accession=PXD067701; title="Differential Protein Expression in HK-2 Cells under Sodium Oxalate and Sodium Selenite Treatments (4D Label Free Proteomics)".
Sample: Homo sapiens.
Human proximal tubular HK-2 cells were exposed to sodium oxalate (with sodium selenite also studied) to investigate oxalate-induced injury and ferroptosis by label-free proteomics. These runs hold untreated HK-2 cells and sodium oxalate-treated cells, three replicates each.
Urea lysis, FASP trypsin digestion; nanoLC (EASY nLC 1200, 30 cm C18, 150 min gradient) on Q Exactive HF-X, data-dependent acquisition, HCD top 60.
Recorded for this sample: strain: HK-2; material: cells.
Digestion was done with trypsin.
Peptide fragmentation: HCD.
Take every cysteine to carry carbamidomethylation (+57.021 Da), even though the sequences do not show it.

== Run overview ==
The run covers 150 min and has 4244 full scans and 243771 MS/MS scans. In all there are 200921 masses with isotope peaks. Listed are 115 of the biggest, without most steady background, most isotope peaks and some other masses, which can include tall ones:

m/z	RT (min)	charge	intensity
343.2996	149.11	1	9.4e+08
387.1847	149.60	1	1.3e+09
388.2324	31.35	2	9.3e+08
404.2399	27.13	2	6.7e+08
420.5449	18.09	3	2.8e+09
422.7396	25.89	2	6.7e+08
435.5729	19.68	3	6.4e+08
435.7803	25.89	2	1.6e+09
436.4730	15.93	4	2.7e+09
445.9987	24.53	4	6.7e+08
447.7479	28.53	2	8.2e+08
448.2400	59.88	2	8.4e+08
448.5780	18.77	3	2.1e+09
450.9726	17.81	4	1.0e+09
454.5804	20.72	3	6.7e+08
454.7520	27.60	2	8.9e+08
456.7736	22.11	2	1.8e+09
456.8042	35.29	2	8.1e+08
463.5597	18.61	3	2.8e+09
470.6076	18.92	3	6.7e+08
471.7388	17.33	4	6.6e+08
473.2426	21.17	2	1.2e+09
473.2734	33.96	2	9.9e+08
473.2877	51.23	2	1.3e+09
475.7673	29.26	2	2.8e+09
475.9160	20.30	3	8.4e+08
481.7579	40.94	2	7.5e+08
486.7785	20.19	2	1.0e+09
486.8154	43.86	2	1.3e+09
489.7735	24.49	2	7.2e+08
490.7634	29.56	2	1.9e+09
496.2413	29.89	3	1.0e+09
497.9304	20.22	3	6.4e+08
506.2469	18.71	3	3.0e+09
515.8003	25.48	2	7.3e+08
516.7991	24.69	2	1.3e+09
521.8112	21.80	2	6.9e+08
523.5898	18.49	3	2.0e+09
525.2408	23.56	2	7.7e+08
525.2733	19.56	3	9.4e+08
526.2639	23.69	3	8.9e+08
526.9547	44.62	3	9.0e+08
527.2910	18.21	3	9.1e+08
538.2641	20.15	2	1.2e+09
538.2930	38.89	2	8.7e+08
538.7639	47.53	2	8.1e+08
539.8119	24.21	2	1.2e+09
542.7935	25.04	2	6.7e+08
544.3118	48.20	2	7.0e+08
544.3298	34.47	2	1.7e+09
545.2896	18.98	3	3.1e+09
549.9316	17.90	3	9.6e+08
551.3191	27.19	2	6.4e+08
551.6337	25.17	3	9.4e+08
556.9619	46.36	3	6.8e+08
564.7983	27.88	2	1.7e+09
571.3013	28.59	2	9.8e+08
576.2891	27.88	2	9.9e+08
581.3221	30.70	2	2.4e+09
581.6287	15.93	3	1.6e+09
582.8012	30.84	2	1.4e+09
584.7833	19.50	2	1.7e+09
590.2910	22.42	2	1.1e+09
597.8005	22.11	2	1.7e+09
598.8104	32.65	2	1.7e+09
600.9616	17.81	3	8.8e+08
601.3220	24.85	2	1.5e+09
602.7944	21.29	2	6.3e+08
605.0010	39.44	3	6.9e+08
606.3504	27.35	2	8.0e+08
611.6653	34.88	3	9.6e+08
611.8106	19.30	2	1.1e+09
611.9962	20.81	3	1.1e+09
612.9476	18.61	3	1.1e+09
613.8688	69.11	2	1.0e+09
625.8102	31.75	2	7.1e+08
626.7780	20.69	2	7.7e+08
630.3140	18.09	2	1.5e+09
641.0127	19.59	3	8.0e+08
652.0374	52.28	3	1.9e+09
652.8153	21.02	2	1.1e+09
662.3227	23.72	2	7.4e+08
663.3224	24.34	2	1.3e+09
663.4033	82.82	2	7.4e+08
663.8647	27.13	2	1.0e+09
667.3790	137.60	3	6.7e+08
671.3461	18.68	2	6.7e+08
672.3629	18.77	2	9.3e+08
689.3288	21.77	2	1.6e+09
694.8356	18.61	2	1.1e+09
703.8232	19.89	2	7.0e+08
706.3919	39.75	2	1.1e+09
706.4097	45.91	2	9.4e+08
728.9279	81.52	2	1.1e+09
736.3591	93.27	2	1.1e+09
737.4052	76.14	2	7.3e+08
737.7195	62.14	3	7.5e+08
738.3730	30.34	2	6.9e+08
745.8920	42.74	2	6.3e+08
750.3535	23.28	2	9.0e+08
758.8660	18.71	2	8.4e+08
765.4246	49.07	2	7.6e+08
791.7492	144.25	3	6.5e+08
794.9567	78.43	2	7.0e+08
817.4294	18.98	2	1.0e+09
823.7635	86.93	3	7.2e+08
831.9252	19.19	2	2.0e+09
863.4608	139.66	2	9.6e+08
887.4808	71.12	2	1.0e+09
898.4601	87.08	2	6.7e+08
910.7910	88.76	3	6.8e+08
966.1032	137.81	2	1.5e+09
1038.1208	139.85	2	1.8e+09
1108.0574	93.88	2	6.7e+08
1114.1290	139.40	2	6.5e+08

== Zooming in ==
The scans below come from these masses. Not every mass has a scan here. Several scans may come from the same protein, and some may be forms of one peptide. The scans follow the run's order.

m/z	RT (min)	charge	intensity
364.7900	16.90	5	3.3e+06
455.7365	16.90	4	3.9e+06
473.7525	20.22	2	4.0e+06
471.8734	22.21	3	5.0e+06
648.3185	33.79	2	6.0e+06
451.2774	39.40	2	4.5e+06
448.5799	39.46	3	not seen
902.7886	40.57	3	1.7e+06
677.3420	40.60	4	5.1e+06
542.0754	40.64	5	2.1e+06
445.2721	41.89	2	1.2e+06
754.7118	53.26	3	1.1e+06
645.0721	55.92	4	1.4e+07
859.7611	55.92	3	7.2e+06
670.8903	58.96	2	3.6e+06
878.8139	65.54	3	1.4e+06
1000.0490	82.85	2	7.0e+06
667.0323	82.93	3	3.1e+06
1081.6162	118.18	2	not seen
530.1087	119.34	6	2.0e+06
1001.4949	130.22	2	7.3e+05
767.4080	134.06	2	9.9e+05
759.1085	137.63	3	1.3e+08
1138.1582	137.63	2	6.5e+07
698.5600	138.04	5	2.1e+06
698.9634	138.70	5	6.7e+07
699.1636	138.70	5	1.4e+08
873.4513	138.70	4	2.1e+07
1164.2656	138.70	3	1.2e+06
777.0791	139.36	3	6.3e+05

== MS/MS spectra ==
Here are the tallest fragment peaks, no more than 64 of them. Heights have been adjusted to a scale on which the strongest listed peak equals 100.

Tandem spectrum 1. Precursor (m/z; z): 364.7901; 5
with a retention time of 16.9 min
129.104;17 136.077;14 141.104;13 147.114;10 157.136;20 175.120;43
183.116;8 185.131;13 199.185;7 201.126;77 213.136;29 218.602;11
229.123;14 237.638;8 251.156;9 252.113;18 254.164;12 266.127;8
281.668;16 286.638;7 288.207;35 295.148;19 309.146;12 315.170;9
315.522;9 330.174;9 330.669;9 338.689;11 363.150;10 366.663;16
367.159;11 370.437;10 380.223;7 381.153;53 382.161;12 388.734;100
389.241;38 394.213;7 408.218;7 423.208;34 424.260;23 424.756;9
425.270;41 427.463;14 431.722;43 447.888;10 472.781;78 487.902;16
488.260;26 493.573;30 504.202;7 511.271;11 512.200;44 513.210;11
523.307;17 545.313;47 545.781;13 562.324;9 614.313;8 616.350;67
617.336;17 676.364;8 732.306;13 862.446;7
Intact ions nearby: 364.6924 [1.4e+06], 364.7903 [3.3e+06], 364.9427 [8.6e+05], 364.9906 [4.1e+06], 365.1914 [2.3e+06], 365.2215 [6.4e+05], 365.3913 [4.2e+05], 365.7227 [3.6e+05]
Suggested sequence: IDLHNHDLGENHHLR
ID confidence: 0.99
Annotation: 175.120 (y1+), 201.126 (a2+), 213.136 (y3++), 229.123 (b2+), 281.668 (y4++), 288.207 (y2+), 330.174 (y5-NH3++), 338.689 (y5++), 381.153 (int ENH), 394.213 (y6-H2O++), 423.208 (y7-NH3++), 425.270 (y3+), 431.722 (y7++), 447.888 (y11+++), 488.260 (y8++), 493.573 (y12+++), 504.202 (int HNHD), 545.781 (y9++), 562.324 (y4+), 614.313 (y10++), 676.364 (y5+), 862.446 (y7+)

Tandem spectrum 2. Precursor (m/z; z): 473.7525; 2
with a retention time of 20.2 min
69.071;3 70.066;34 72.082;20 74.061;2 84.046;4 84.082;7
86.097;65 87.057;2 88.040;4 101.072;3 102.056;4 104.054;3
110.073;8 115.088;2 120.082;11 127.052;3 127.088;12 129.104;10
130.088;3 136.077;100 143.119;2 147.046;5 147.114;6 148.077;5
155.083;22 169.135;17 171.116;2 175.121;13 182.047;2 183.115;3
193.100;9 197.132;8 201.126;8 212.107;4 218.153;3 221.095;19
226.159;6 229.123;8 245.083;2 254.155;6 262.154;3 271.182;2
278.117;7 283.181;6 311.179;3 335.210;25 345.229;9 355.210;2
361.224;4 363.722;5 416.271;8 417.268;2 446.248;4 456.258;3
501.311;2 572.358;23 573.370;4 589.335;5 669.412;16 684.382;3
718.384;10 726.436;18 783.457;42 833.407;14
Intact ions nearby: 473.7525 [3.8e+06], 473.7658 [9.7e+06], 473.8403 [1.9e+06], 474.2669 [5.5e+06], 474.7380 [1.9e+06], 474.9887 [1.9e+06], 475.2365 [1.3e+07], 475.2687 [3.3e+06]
Suggested sequence: IDEDIVSR
ID confidence: 0.85
Annotation: 72.082 (imm V), 84.046 (imm E-H2O), 86.097 (imm L/I), 88.040 (imm D), 102.056 (imm E), 175.121 (y1+), 201.126 (a2+), 229.123 (b2+), 262.154 (y2+), 361.224 (y3+), 589.335 (y5+), 718.384 (y6+), 833.407 (y7+)

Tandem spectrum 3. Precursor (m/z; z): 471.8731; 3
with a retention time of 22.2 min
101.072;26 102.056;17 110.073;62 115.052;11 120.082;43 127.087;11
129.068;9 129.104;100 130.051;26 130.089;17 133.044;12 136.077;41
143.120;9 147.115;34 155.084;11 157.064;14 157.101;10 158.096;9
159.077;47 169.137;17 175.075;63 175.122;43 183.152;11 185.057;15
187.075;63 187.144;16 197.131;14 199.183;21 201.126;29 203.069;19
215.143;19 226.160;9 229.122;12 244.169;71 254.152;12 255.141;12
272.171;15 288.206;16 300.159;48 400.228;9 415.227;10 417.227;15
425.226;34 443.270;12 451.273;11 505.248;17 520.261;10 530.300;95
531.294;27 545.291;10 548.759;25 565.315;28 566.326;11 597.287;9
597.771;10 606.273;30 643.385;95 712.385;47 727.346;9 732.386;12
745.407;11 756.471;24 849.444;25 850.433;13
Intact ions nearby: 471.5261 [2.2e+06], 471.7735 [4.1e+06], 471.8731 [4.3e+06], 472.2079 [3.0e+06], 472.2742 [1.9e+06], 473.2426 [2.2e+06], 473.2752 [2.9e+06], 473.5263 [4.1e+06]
Suggested sequence: DSDSCHFNYLR
ID confidence: 0.99
Annotation: 110.073 (imm H), 120.082 (imm F), 133.044 (imm C(cam)), 136.077 (imm Y), 158.096 (y1-NH3+), 175.075 (a2+), 175.122 (y1+), 185.057 (b2-H2O+), 203.069 (b2+), 288.206 (y2+), 425.226 (y6++), 451.273 (y3+), 548.759 (y8++), 565.315 (y4+), 606.273 (y9++), 712.385 (y5+), 849.444 (y6+)

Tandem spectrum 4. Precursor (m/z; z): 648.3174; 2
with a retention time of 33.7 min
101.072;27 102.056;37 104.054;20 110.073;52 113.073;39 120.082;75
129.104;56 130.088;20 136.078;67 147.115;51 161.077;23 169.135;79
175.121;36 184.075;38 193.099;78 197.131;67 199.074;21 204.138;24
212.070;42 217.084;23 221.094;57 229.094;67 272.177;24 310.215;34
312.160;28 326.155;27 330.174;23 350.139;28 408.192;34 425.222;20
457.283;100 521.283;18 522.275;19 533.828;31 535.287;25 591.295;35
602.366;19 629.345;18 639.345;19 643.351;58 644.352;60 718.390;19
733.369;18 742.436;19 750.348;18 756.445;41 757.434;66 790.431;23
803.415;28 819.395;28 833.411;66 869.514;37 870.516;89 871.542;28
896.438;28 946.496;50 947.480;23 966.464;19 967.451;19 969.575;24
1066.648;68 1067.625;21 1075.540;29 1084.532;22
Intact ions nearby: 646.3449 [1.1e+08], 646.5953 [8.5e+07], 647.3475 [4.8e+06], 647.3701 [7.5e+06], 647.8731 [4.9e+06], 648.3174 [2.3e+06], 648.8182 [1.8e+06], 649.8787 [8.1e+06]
Suggested sequence: GYEIDEDIVSR
ID confidence: 0.90
Annotation: 102.056 (imm E), 136.078 (imm Y), 175.121 (y1+), 193.099 (a2+), 221.094 (b2+), 350.139 (b3+), 457.283 (y4-NH3+), 833.411 (y7+), 946.496 (y8+), 1075.540 (y9+)

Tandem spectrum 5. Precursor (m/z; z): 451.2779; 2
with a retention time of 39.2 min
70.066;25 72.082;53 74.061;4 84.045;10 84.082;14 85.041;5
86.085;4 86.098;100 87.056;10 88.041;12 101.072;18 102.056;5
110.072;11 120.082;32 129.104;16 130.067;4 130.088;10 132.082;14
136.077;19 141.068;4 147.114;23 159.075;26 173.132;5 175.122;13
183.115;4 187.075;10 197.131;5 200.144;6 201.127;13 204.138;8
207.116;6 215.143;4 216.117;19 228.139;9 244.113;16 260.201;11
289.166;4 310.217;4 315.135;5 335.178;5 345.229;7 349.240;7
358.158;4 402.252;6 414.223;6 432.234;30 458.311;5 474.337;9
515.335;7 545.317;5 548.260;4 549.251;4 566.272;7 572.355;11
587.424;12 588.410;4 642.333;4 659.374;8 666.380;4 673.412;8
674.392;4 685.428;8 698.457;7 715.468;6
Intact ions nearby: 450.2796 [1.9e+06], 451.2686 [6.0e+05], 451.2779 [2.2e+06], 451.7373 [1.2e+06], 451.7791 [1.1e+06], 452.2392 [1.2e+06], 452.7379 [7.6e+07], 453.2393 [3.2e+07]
Suggested sequence: DAQITLLK
ID confidence: 0.95
Annotation: 74.061 (imm T), 84.045 (imm Q-NH3), 84.082 (imm K-NH3), 86.098 (imm L/I), 88.041 (a1+), 101.072 (imm Q), 129.104 (y1-H2O+), 130.088 (y1-NH3+), 147.114 (y1+), 159.075 (a2+), 187.075 (b2+), 260.201 (y2+), 315.135 (b3+), 349.240 (y6-H2O++), 474.337 (y4+), 587.424 (y5+), 698.457 (y6-NH3+), 715.468 (y6+)

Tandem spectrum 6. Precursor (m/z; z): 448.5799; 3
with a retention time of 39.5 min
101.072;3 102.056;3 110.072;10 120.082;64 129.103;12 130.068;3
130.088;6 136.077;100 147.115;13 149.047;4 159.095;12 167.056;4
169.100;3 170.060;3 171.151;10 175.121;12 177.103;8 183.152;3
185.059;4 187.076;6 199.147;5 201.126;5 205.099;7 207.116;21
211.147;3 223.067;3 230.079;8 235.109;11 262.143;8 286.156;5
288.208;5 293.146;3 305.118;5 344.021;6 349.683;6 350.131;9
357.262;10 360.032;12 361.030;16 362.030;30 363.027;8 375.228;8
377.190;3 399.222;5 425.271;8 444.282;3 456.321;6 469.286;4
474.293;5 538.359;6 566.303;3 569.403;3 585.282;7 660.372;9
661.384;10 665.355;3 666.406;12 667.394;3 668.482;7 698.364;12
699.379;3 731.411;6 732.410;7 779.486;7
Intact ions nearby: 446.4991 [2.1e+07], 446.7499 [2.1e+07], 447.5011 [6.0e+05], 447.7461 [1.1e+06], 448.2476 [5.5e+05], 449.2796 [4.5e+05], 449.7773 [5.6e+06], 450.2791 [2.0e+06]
Suggested sequence: FGSDSALQIHLR
ID confidence: 0.80
Annotation: 101.072 (imm Q), 110.072 (imm H), 120.082 (imm F), 175.121 (y1+), 177.103 (a2+), 205.099 (b2+), 288.208 (y2+), 425.271 (y3+), 469.286 (y8++), 538.359 (y4+), 666.406 (y5+), 779.486 (y6+)

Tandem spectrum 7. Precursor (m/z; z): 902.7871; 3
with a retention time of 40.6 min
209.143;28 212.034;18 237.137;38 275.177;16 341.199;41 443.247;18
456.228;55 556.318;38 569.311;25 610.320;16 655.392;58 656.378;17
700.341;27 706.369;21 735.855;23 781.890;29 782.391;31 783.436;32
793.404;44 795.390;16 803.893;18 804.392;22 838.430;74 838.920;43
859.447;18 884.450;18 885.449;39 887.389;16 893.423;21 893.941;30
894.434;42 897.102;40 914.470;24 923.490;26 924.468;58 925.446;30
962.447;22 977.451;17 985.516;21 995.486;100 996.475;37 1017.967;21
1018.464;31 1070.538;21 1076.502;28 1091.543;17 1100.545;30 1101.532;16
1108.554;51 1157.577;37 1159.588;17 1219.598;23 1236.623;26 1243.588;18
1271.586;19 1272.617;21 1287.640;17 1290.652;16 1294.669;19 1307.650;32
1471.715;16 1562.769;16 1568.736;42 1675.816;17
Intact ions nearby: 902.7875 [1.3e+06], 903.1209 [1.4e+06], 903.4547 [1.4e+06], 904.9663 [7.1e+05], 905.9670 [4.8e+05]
Suggested sequence: KENALVQMADGNQAQLAMSHLN[Deamidated]GHK
ID confidence: 0.98
Annotation: 341.199 (y3+), 456.228 (y4+), 556.318 (b5+), 569.311 (y5+), 655.392 (b6+), 700.341 (b13++), 706.369 (y6+), 735.855 (b14++), 783.436 (b7+), 793.404 (y7+), 795.390 (y15-NH3++), 803.893 (y15++), 804.392 (y15++ iso1), 897.102 (p-NH3+++), 914.470 (b8+), 962.447 (y18++), 977.451 (y9-H2O+), 985.516 (b9+), 995.486 (y9+), 1017.967 (y19-NH3++), 1018.464 (y19-NH3++ iso1), 1091.543 (y10-NH3+), 1100.545 (b10+), 1108.554 (y10+), 1157.577 (b11+), 1219.598 (y11-NH3+), 1236.623 (y11+), 1271.586 (b12+), 1290.652 (y12-NH3+), 1307.650 (y12+)

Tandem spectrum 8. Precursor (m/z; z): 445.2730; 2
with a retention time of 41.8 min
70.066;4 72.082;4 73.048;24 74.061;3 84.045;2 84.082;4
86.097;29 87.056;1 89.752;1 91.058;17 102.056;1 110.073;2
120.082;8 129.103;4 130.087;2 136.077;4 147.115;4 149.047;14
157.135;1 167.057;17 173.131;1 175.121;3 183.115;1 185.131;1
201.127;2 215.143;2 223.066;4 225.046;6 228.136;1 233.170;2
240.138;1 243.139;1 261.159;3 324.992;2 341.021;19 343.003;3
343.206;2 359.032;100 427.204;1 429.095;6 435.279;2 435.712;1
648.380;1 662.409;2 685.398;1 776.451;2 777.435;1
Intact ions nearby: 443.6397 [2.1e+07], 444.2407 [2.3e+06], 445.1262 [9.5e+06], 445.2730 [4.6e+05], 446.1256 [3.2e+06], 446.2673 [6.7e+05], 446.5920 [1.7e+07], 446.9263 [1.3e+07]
Suggested sequence: INNIFLR
ID confidence: 0.35
Annotation: 86.097 (imm L/I), 87.056 (imm N), 120.082 (imm F), 175.121 (y1+), 228.136 (b2+), 435.279 (y3+), 662.409 (y5+), 776.451 (y6+)

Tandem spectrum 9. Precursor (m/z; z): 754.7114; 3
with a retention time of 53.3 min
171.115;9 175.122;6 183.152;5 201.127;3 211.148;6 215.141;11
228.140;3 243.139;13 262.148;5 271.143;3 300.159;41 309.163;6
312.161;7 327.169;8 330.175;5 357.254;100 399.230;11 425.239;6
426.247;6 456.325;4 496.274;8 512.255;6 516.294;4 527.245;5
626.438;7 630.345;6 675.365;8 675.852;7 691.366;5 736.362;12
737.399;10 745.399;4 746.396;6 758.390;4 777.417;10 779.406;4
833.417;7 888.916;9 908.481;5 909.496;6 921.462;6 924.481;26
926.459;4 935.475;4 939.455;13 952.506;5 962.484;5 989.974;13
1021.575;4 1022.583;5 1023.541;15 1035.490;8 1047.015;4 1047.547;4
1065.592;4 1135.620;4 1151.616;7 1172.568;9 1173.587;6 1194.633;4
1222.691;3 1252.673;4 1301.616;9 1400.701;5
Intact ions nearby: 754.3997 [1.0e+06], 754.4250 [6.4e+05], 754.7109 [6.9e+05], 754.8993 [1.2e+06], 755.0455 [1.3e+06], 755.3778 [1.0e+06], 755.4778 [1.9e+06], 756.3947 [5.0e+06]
Suggested sequence: GIITTGSTMVEHNYYVSAYR
ID confidence: 0.90
Annotation: 171.115 (b2+), 175.122 (y1+), 630.345 (b7+), 758.390 (y6+), 888.916 (y15++), 921.462 (y7+), 939.455 (y16++), 989.974 (y17++), 1035.490 (y8+), 1172.568 (y9+), 1301.616 (y10+), 1400.701 (y11+)

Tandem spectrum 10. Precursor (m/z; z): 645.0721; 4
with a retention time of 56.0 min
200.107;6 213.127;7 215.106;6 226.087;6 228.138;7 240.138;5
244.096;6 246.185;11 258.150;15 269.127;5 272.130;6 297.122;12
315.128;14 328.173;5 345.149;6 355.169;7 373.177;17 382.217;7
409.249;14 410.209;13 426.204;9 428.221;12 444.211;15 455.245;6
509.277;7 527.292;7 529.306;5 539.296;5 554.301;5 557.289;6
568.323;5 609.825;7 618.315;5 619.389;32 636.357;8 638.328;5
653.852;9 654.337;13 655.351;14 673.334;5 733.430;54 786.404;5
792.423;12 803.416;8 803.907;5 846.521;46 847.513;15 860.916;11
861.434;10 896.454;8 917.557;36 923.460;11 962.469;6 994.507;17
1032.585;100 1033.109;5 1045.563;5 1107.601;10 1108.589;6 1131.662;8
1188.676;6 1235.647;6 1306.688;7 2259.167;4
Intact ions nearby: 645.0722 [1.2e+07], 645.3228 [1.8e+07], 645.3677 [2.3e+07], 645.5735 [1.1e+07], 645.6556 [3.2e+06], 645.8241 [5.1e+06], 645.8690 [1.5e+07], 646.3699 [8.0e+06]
Suggested sequence: ENALVQMADGNQAQLAMSHLNGHK
ID confidence: 0.99
Annotation: 226.087 (b2-H2O+), 244.096 (b2+), 297.122 (b3-H2O+), 315.128 (b3+), 410.209 (b4-H2O+), 428.221 (b4+), 455.245 (y4+), 509.277 (b5-H2O+), 527.292 (b5+), 554.301 (y10++), 568.323 (y5+), 609.825 (y11-NH3++), 618.315 (y11++), 638.328 (b6-NH3+), 653.852 (y12++), 655.351 (b6+), 786.404 (b7+), 792.423 (y7+), 803.416 (y15++), 860.916 (y16++), 896.454 (y17++), 923.460 (y8+), 994.507 (y9+), 1107.601 (y10+), 1235.647 (y11+), 1306.688 (y12+)

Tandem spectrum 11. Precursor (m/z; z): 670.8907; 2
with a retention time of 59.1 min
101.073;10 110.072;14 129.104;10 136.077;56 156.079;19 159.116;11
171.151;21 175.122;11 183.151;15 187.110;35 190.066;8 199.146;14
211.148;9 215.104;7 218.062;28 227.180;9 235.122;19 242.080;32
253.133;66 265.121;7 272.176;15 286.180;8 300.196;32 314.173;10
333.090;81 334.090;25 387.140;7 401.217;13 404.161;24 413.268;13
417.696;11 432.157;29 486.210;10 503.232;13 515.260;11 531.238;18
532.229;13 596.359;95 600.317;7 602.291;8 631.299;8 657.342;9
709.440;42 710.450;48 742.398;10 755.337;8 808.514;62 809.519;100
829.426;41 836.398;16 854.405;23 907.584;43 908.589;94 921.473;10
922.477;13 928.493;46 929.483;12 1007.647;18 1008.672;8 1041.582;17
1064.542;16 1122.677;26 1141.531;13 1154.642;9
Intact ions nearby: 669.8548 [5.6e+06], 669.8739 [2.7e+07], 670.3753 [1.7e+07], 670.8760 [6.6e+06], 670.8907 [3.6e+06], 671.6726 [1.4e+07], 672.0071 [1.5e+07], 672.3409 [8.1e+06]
Suggested sequence: SVLLVSNLNPER
ID confidence: 0.99
Annotation: 159.116 (a2+), 175.122 (y1+), 187.110 (b2+), 300.196 (b3+), 401.217 (y3+), 515.260 (y4+), 742.398 (y6+), 808.514 (b8-H2O+), 829.426 (y7+), 928.493 (y8+), 1041.582 (y9+), 1154.642 (y10+)

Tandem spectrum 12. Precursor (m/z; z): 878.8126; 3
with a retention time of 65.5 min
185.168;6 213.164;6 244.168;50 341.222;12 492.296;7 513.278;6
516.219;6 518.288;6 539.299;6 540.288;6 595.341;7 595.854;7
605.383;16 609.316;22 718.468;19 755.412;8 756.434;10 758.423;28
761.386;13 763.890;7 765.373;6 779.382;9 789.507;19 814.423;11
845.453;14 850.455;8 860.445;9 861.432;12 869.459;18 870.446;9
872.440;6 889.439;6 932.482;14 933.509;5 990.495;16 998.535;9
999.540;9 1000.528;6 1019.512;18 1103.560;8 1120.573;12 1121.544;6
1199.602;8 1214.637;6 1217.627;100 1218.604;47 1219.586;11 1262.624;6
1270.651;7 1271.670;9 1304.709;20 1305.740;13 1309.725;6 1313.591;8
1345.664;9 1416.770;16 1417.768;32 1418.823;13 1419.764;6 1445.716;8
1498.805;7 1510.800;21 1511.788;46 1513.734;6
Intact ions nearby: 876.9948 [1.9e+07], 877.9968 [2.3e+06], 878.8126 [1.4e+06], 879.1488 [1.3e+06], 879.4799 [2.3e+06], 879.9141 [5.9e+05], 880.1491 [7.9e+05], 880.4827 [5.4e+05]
Suggested sequence: HQILLLASQNADLPTSSSPSQGTLR
ID confidence: 0.99
Annotation: 492.296 (b4+), 595.341 (b11++), 605.383 (b5+), 609.316 (y12++), 718.468 (b6+), 758.423 (y7+), 789.507 (b7+), 845.453 (y8+), 932.482 (y9+), 1019.512 (y10+), 1103.560 (y11-NH3+), 1120.573 (y11+), 1199.602 (y12-H2O+), 1217.627 (y12+), 1304.709 (b12+), 1445.716 (y14+)

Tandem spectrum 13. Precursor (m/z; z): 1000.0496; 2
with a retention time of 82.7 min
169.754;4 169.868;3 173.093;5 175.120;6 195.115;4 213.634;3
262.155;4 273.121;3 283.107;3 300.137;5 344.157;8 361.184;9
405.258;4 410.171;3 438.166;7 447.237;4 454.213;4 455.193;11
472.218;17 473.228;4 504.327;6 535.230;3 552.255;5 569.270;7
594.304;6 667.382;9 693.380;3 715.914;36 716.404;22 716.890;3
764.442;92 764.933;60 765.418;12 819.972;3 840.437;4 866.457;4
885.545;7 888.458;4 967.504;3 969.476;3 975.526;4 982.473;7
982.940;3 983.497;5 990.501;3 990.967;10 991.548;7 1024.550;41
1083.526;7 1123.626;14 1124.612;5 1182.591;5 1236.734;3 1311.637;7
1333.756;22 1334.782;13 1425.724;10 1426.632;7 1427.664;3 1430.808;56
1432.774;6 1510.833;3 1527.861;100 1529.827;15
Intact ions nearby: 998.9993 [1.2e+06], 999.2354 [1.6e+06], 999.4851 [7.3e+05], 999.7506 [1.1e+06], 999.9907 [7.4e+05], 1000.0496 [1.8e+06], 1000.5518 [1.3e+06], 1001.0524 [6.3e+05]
Suggested sequence: ATGNQPPPLVGTYNTLLSR
ID confidence: 0.99
Annotation: 173.093 (b2+), 175.120 (y1+), 195.115 (int PP), 262.155 (y2+), 273.121 (int TGN), 344.157 (b4+), 454.213 (b5-H2O+), 455.193 (b5-NH3+), 472.218 (b5+), 552.255 (b6-NH3+), 569.270 (b6+), 667.382 (y12++), 715.914 (y13++), 764.442 (y14++), 975.526 (b10+), 1024.550 (y9+), 1123.626 (y10+), 1333.756 (y12+), 1430.808 (y13+), 1510.833 (y14-NH3+), 1527.861 (y14+)

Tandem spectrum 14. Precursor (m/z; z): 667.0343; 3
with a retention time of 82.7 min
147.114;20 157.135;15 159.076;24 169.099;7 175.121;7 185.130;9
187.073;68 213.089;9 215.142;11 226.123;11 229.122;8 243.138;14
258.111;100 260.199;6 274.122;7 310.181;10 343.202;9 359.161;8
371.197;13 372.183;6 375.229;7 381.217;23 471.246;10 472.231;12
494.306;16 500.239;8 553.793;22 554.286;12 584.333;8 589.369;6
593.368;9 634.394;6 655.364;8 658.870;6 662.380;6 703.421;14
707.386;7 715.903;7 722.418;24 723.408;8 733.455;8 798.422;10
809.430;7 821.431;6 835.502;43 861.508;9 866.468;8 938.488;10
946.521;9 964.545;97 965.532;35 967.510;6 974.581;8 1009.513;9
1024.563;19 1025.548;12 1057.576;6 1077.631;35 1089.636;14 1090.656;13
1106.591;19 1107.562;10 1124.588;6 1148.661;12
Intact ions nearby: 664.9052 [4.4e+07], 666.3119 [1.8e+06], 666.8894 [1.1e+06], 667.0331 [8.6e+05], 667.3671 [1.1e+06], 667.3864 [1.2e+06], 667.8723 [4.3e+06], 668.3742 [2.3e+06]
Suggested sequence: ATGNQPPPLVGTYNTLLSR
ID confidence: 0.90
Annotation: 175.121 (y1+), 343.202 (y6-H2O++), 375.229 (y3+), 553.793 (y10-NH3++), 589.369 (y5+), 658.870 (y12-NH3++), 703.421 (y6+), 707.386 (y13-NH3++), 715.903 (y13++), 866.468 (y7+), 967.510 (y8+), 1106.591 (y10-NH3+)

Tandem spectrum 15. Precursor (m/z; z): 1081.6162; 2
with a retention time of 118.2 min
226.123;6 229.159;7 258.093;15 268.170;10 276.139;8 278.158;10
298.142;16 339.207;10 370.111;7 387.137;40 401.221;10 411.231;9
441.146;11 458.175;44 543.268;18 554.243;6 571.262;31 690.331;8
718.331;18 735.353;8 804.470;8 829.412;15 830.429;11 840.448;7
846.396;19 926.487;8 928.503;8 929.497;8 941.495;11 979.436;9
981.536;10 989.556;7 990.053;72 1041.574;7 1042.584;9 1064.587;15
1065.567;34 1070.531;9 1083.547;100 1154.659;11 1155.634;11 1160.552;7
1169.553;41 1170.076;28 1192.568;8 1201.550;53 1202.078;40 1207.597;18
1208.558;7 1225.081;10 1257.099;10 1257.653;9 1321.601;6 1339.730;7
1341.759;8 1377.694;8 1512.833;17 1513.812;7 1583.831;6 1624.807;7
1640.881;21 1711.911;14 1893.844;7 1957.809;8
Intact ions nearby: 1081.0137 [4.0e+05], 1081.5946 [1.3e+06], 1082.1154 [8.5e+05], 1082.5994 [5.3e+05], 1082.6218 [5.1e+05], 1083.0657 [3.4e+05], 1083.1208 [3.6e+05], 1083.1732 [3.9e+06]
Compared with scan 11, this peptide measures about 821.45 Da heavier. The peaks in common include scan 11's y3+, y7+, y8+, y9+ and y10+.
Suggested sequence: AIPGLAGAGNSVLLVSNLNPER
ID confidence: 0.75
Annotation: 339.207 (b4+), 401.221 (y3+), 829.412 (y7+), 928.503 (y8+), 989.556 (y20++), 1041.574 (y9+), 1042.584 (y9+ iso1), 1154.659 (y10+)

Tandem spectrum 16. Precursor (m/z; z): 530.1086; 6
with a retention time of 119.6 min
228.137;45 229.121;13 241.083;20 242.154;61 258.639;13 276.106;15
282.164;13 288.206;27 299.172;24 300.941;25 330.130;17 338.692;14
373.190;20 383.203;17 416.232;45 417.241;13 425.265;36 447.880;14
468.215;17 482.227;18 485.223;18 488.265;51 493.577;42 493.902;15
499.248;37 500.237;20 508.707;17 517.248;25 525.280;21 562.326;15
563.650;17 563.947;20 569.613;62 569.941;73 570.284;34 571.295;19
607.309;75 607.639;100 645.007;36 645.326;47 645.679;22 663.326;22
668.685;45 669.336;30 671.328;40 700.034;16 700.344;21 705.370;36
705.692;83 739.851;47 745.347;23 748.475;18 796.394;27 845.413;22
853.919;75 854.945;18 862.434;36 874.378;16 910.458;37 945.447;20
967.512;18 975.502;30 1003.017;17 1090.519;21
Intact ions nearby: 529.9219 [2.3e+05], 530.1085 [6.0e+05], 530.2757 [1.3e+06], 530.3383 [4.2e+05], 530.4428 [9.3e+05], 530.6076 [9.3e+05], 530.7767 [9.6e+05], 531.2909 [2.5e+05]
Relative to scan 1, this peptide measures about 1355.69 Da heavier. The peaks in common include that scan's y2+, y3+, y4+, y5++, y7+, y8++, y11+++ and y12+++.
Suggested sequence: IQMGSVEEAVQALIDLHNHDLGENHHLR
ID confidence: 0.99
Annotation: 228.137 (int VQ), 229.121 (int VE), 242.154 (b2+), 288.206 (y2+), 299.172 (int AVQ), 330.130 (int EEA), 338.692 (y5++), 373.190 (b3+), 425.265 (y3+), 447.880 (y11+++), 488.265 (y8++), 493.577 (y12+++), 517.248 (b5+), 562.326 (y4+), 569.613 (y14+++), 607.309 (y15+++), 607.639 (y15+++ iso1), 645.007 (y16+++), 668.685 (y17+++), 671.328 (y11++), 739.851 (y12++), 745.347 (b7+), 796.394 (y13++), 845.413 (y7-NH3+), 853.919 (y14++), 862.434 (y7+), 910.458 (y15++), 945.447 (b9+), 975.502 (y8+), 1090.519 (y9+)

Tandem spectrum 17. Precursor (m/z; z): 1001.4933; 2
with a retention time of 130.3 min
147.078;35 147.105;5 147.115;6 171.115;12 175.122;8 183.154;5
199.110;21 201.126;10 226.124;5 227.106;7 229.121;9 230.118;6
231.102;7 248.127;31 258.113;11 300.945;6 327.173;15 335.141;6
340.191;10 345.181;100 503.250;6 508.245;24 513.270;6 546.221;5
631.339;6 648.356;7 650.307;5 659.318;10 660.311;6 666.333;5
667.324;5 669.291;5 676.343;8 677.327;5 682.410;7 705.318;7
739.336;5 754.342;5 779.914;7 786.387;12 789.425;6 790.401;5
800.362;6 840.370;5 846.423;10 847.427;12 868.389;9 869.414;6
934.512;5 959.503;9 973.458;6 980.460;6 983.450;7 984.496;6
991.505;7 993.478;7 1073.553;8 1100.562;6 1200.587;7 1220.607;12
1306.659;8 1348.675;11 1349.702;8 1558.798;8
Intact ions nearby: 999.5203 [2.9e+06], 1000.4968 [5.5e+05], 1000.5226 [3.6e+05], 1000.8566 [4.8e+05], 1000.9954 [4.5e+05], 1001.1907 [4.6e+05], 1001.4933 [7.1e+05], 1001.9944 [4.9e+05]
Suggested sequence: no reliable match

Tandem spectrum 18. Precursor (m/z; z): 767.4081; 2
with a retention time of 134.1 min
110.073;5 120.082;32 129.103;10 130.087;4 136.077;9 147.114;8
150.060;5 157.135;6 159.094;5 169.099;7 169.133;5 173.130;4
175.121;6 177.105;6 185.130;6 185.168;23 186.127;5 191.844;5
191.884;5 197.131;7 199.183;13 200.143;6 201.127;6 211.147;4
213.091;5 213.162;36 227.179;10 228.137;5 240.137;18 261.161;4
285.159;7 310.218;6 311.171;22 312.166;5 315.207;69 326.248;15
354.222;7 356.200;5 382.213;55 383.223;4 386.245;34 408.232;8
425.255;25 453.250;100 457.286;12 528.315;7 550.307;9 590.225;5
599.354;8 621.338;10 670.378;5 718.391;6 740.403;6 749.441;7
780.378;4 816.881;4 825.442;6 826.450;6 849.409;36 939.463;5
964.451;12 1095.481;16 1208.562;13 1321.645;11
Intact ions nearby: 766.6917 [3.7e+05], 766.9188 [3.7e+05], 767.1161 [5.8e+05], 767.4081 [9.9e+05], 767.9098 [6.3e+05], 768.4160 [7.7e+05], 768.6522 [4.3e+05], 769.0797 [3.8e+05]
Suggested sequence: VIILMDPFDDDLK
ID confidence: 0.90
Annotation: 120.082 (imm F), 129.103 (y1-H2O+), 130.087 (y1-NH3+), 147.114 (y1+), 185.168 (a2+), 213.162 (b2+), 326.248 (b3+), 849.409 (y7+), 1095.481 (y9+), 1208.562 (y10+), 1321.645 (y11+)

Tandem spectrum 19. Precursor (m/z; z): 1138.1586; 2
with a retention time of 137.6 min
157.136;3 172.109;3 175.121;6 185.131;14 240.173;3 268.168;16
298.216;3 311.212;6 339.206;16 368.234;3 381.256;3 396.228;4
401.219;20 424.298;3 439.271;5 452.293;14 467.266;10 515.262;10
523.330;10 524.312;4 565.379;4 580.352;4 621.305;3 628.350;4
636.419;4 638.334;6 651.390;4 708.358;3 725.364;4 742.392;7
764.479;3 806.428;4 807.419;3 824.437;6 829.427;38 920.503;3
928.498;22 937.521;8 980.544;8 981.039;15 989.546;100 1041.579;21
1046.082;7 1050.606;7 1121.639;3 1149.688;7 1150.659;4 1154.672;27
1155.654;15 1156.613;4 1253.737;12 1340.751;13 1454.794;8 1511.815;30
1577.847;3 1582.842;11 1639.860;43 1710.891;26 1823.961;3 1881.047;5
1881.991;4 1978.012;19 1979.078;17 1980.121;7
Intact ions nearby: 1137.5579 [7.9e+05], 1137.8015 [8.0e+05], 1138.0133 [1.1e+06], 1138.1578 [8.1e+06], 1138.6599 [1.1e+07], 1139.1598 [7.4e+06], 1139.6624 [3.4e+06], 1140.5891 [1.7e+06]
Against scan 11, this peptide measures about 934.54 Da heavier. Recurring here: scan 11's y1+, y3+, y4+, y6+, y7+, y8+ and y9+. Moved by the same mass: scan 11's b2+ to 1121.639 (b13+ here).
Suggested sequence: IAIPGLAGAGNSVLLVSNLNPER
ID confidence: 0.99
Annotation: 157.136 (a2+), 175.121 (y1+), 185.131 (b2+), 268.168 (int IPG), 298.216 (b3+), 339.206 (int AIPG), 381.256 (int IPGL), 396.228 (int PGLAG), 401.219 (y3+), 424.298 (a5+), 452.293 (b5+), 467.266 (int PGLAGA), 515.262 (y4+), 565.379 (b6+), 628.350 (y5+), 636.419 (b7+), 725.364 (y6-NH3+), 742.392 (y6+), 764.479 (b9+), 829.427 (y7+), 928.498 (y8+), 980.544 (y20-H2O++), 981.039 (y20-NH3++), 989.546 (y20++), 1041.579 (y9+), 1046.082 (y21++), 1121.639 (b13+), 1154.672 (y10+), 1253.737 (y11+), 1340.751 (y12+), 1454.794 (y13+), 1511.815 (y14+), 1582.842 (y15+), 1639.860 (y16+), 1881.047 (y19+)

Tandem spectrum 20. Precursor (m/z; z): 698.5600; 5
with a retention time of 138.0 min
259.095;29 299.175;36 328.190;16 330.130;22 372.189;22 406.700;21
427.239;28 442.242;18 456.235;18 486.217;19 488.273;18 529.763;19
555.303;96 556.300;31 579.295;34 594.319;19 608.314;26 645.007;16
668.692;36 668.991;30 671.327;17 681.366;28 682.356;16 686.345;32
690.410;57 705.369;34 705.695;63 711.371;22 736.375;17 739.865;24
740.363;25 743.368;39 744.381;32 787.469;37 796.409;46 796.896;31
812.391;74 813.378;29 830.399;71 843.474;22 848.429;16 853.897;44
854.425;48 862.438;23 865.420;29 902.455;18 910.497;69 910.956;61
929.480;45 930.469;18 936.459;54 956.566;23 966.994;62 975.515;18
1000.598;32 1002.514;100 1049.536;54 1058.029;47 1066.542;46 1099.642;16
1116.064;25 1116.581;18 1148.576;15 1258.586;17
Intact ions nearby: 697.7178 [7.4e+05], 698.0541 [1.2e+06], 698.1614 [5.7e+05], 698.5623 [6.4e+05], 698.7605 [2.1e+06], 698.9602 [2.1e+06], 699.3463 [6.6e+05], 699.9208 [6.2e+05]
Suggested sequence: unidentified

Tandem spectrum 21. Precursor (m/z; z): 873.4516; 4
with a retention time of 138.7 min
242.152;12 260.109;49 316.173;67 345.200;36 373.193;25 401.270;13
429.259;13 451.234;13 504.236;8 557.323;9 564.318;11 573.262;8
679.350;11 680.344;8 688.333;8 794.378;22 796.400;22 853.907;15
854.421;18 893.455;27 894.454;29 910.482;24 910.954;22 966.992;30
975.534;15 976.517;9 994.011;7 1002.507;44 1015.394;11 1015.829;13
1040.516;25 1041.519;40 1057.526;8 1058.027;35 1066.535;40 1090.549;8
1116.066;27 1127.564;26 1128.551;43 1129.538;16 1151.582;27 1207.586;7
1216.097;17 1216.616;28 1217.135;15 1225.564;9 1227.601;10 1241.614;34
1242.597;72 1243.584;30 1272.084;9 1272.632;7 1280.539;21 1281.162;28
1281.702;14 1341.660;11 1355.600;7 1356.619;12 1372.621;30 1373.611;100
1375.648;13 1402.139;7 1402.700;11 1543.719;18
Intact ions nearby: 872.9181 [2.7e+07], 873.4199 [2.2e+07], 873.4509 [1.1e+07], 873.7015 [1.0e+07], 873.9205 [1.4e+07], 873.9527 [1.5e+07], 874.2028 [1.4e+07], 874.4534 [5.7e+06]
Suggested sequence: MALIQMGSVEEAVQALIDLHNHDLGENHHLR
ID confidence: 0.90
Annotation: 316.173 (b3+), 373.193 (int IQM), 429.259 (b4+), 796.400 (y13++), 853.907 (y14++), 966.992 (y16++), 994.011 (y17-NH3++), 1002.507 (y17++), 1057.526 (y18-H2O++), 1058.027 (y18-NH3++), 1066.535 (y18++), 1090.549 (y9+), 1116.066 (y19++), 1151.582 (y20++), 1207.586 (y21-NH3++), 1216.097 (y21++), 1227.601 (y10+), 1242.597 (b12-H2O+), 1243.584 (b12-NH3+), 1341.660 (y11+)

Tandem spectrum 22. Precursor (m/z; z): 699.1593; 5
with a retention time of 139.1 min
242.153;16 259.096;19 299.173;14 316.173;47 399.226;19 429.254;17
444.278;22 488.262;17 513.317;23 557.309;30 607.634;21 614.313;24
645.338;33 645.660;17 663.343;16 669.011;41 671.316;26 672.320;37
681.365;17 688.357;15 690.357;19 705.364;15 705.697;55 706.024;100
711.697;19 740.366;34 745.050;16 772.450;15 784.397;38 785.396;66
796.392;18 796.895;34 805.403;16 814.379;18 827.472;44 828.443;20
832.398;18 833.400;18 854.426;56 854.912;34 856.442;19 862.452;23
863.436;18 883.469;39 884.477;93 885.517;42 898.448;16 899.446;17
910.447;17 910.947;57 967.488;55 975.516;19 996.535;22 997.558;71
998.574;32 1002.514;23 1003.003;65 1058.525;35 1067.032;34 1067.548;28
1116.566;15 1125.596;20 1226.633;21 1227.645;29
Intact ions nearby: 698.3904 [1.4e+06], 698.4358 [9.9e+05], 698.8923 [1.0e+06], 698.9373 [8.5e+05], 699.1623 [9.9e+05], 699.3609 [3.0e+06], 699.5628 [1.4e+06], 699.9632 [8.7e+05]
Compared with scan 21, the neutral mass is about 0.98 Da heavier. Shared peaks include that scan's b3+ and b4+. Shifted by that mass, divided by the ion's charge: scan 21's y13++ to 796.895, y16++ to 967.488, y17++ to 1003.003, y18++ to 1067.032, y19++ to 1116.566.
Suggested sequence: MALIQMGSVEEAVQALIDLHN[Deamidated]HDLGENHHLR
ID confidence: 0.85
Annotation: 299.173 (int AVQ), 316.173 (b3+), 429.254 (b4+), 488.262 (y8++), 557.309 (b5+), 607.634 (y15+++), 614.313 (y10++), 645.338 (y16+++), 669.011 (y17+++), 671.316 (b6-NH3+), 688.357 (b6+), 711.697 (y18+++), 796.895 (y13++), 805.403 (y6+), 814.379 (b8-H2O+), 832.398 (b8+), 833.400 (b8+ iso1), 854.426 (y22+++), 910.947 (y15++), 967.488 (y16++), 975.516 (y8+), 1003.003 (y17++), 1058.525 (y18-NH3++), 1067.032 (y18++), 1116.566 (y19++)

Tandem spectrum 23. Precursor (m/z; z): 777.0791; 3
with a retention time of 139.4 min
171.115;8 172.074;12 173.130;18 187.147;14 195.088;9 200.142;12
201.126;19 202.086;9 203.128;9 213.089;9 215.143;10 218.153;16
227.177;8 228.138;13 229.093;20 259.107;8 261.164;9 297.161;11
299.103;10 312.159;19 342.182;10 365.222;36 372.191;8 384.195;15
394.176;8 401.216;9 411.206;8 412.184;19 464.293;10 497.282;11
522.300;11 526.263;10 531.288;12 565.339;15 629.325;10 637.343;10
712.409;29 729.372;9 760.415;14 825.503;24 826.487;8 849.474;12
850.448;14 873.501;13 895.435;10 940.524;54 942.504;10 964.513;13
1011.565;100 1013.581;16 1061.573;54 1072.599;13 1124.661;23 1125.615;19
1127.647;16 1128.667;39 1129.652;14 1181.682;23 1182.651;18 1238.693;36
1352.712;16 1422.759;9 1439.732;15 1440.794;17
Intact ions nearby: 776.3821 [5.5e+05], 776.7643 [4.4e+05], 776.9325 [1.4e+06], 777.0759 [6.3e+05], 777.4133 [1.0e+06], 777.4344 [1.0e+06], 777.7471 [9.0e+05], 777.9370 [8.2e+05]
Suggested sequence: TINSAGLGPSPCLPDLVDFVTR
ID confidence: 0.60
Annotation: 187.147 (a2+), 312.159 (b3-NH3+), 522.300 (y4+), 526.263 (b6-H2O+), 531.288 (y9++), 637.343 (y5+), 849.474 (y7+), 964.513 (y8+), 1061.573 (y9+)

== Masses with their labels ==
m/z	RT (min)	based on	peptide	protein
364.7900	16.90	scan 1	IDLHNHDLGENHHLR	PTBP1
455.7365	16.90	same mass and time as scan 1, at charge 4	IDLHNHDLGENHHLR	PTBP1
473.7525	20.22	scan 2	IDEDIVSR	TOR1A
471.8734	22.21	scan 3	DSDSCHFNYLR	DCBLD2
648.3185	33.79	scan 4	GYEIDEDIVSR	TOR1A
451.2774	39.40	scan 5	DAQITLLK	SNX2
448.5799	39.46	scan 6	FGSDSALQIHLR (uncertain)	SALL1 (or a close relative), if the peptide is right
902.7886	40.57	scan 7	KENALVQMADGNQAQLAMSHLN[Deamidated]GHK	PTBP1
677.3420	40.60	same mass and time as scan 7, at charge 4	KENALVQMADGNQAQLAMSHLN[Deamidated]GHK	PTBP1
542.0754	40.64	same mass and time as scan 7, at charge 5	KENALVQMADGNQAQLAMSHLN[Deamidated]GHK	PTBP1
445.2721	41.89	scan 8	INNIFLR (only a guess)	PPP2R5E (or a close relative), if the peptide is right
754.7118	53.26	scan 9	GIITTGSTMVEHNYYVSAYR	DCBLD2
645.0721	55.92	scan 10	ENALVQMADGNQAQLAMSHLNGHK	PTBP1
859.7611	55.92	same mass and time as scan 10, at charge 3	ENALVQMADGNQAQLAMSHLNGHK	PTBP1
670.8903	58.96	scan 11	SVLLVSNLNPER	PTBP1
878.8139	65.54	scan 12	HQILLLASQNADLPTSSSPSQGTLR	SALL1
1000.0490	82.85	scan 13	ATGNQPPPLVGTYNTLLSR	DCBLD2
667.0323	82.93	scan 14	ATGNQPPPLVGTYNTLLSR	DCBLD2
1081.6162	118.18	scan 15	AIPGLAGAGNSVLLVSNLNPER (uncertain)	PTBP1, if the peptide is right
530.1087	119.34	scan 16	IQMGSVEEAVQALIDLHNHDLGENHHLR	PTBP1
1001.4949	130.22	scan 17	no label	-
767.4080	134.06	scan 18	VIILMDPFDDDLK	ACSL5
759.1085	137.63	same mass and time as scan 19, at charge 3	IAIPGLAGAGNSVLLVSNLNPER	PTBP1
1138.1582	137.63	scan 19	IAIPGLAGAGNSVLLVSNLNPER	PTBP1
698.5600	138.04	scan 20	no label	-
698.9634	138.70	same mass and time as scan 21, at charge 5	MALIQMGSVEEAVQALIDLHNHDLGENHHLR	PTBP1
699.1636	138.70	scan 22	MALIQMGSVEEAVQALIDLHN[Deamidated]HDLGENHHLR	PTBP1
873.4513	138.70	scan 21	MALIQMGSVEEAVQALIDLHNHDLGENHHLR	PTBP1
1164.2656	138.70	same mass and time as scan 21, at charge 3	MALIQMGSVEEAVQALIDLHNHDLGENHHLR	PTBP1
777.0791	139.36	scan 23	TINSAGLGPSPCLPDLVDFVTR (uncertain)	ZNF318, if the peptide is right

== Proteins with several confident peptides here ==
- Scans 1, 7, 10, 11, 16, 19, 21 and 22: 7 peptides of Polypyrimidine tract-binding protein 1 (PTBP1, P26599). These scans cover residues 352-374, 400-424 and 519-549 of its 557 residues. Scan 15 may belong here too.
- Scans 2 and 4: 2 peptides of Torsin-1A (TOR1A, O14656). These scans cover residues 289-299 of its 332 residues.
- Scans 3, 9, 13 and 14: 3 peptides of Discoidin, CUB and LCCL domain-containing protein 2 (DCBLD2, Q96PD2). These scans cover residues 122-132, 363-382 and 703-721 of its 775 residues.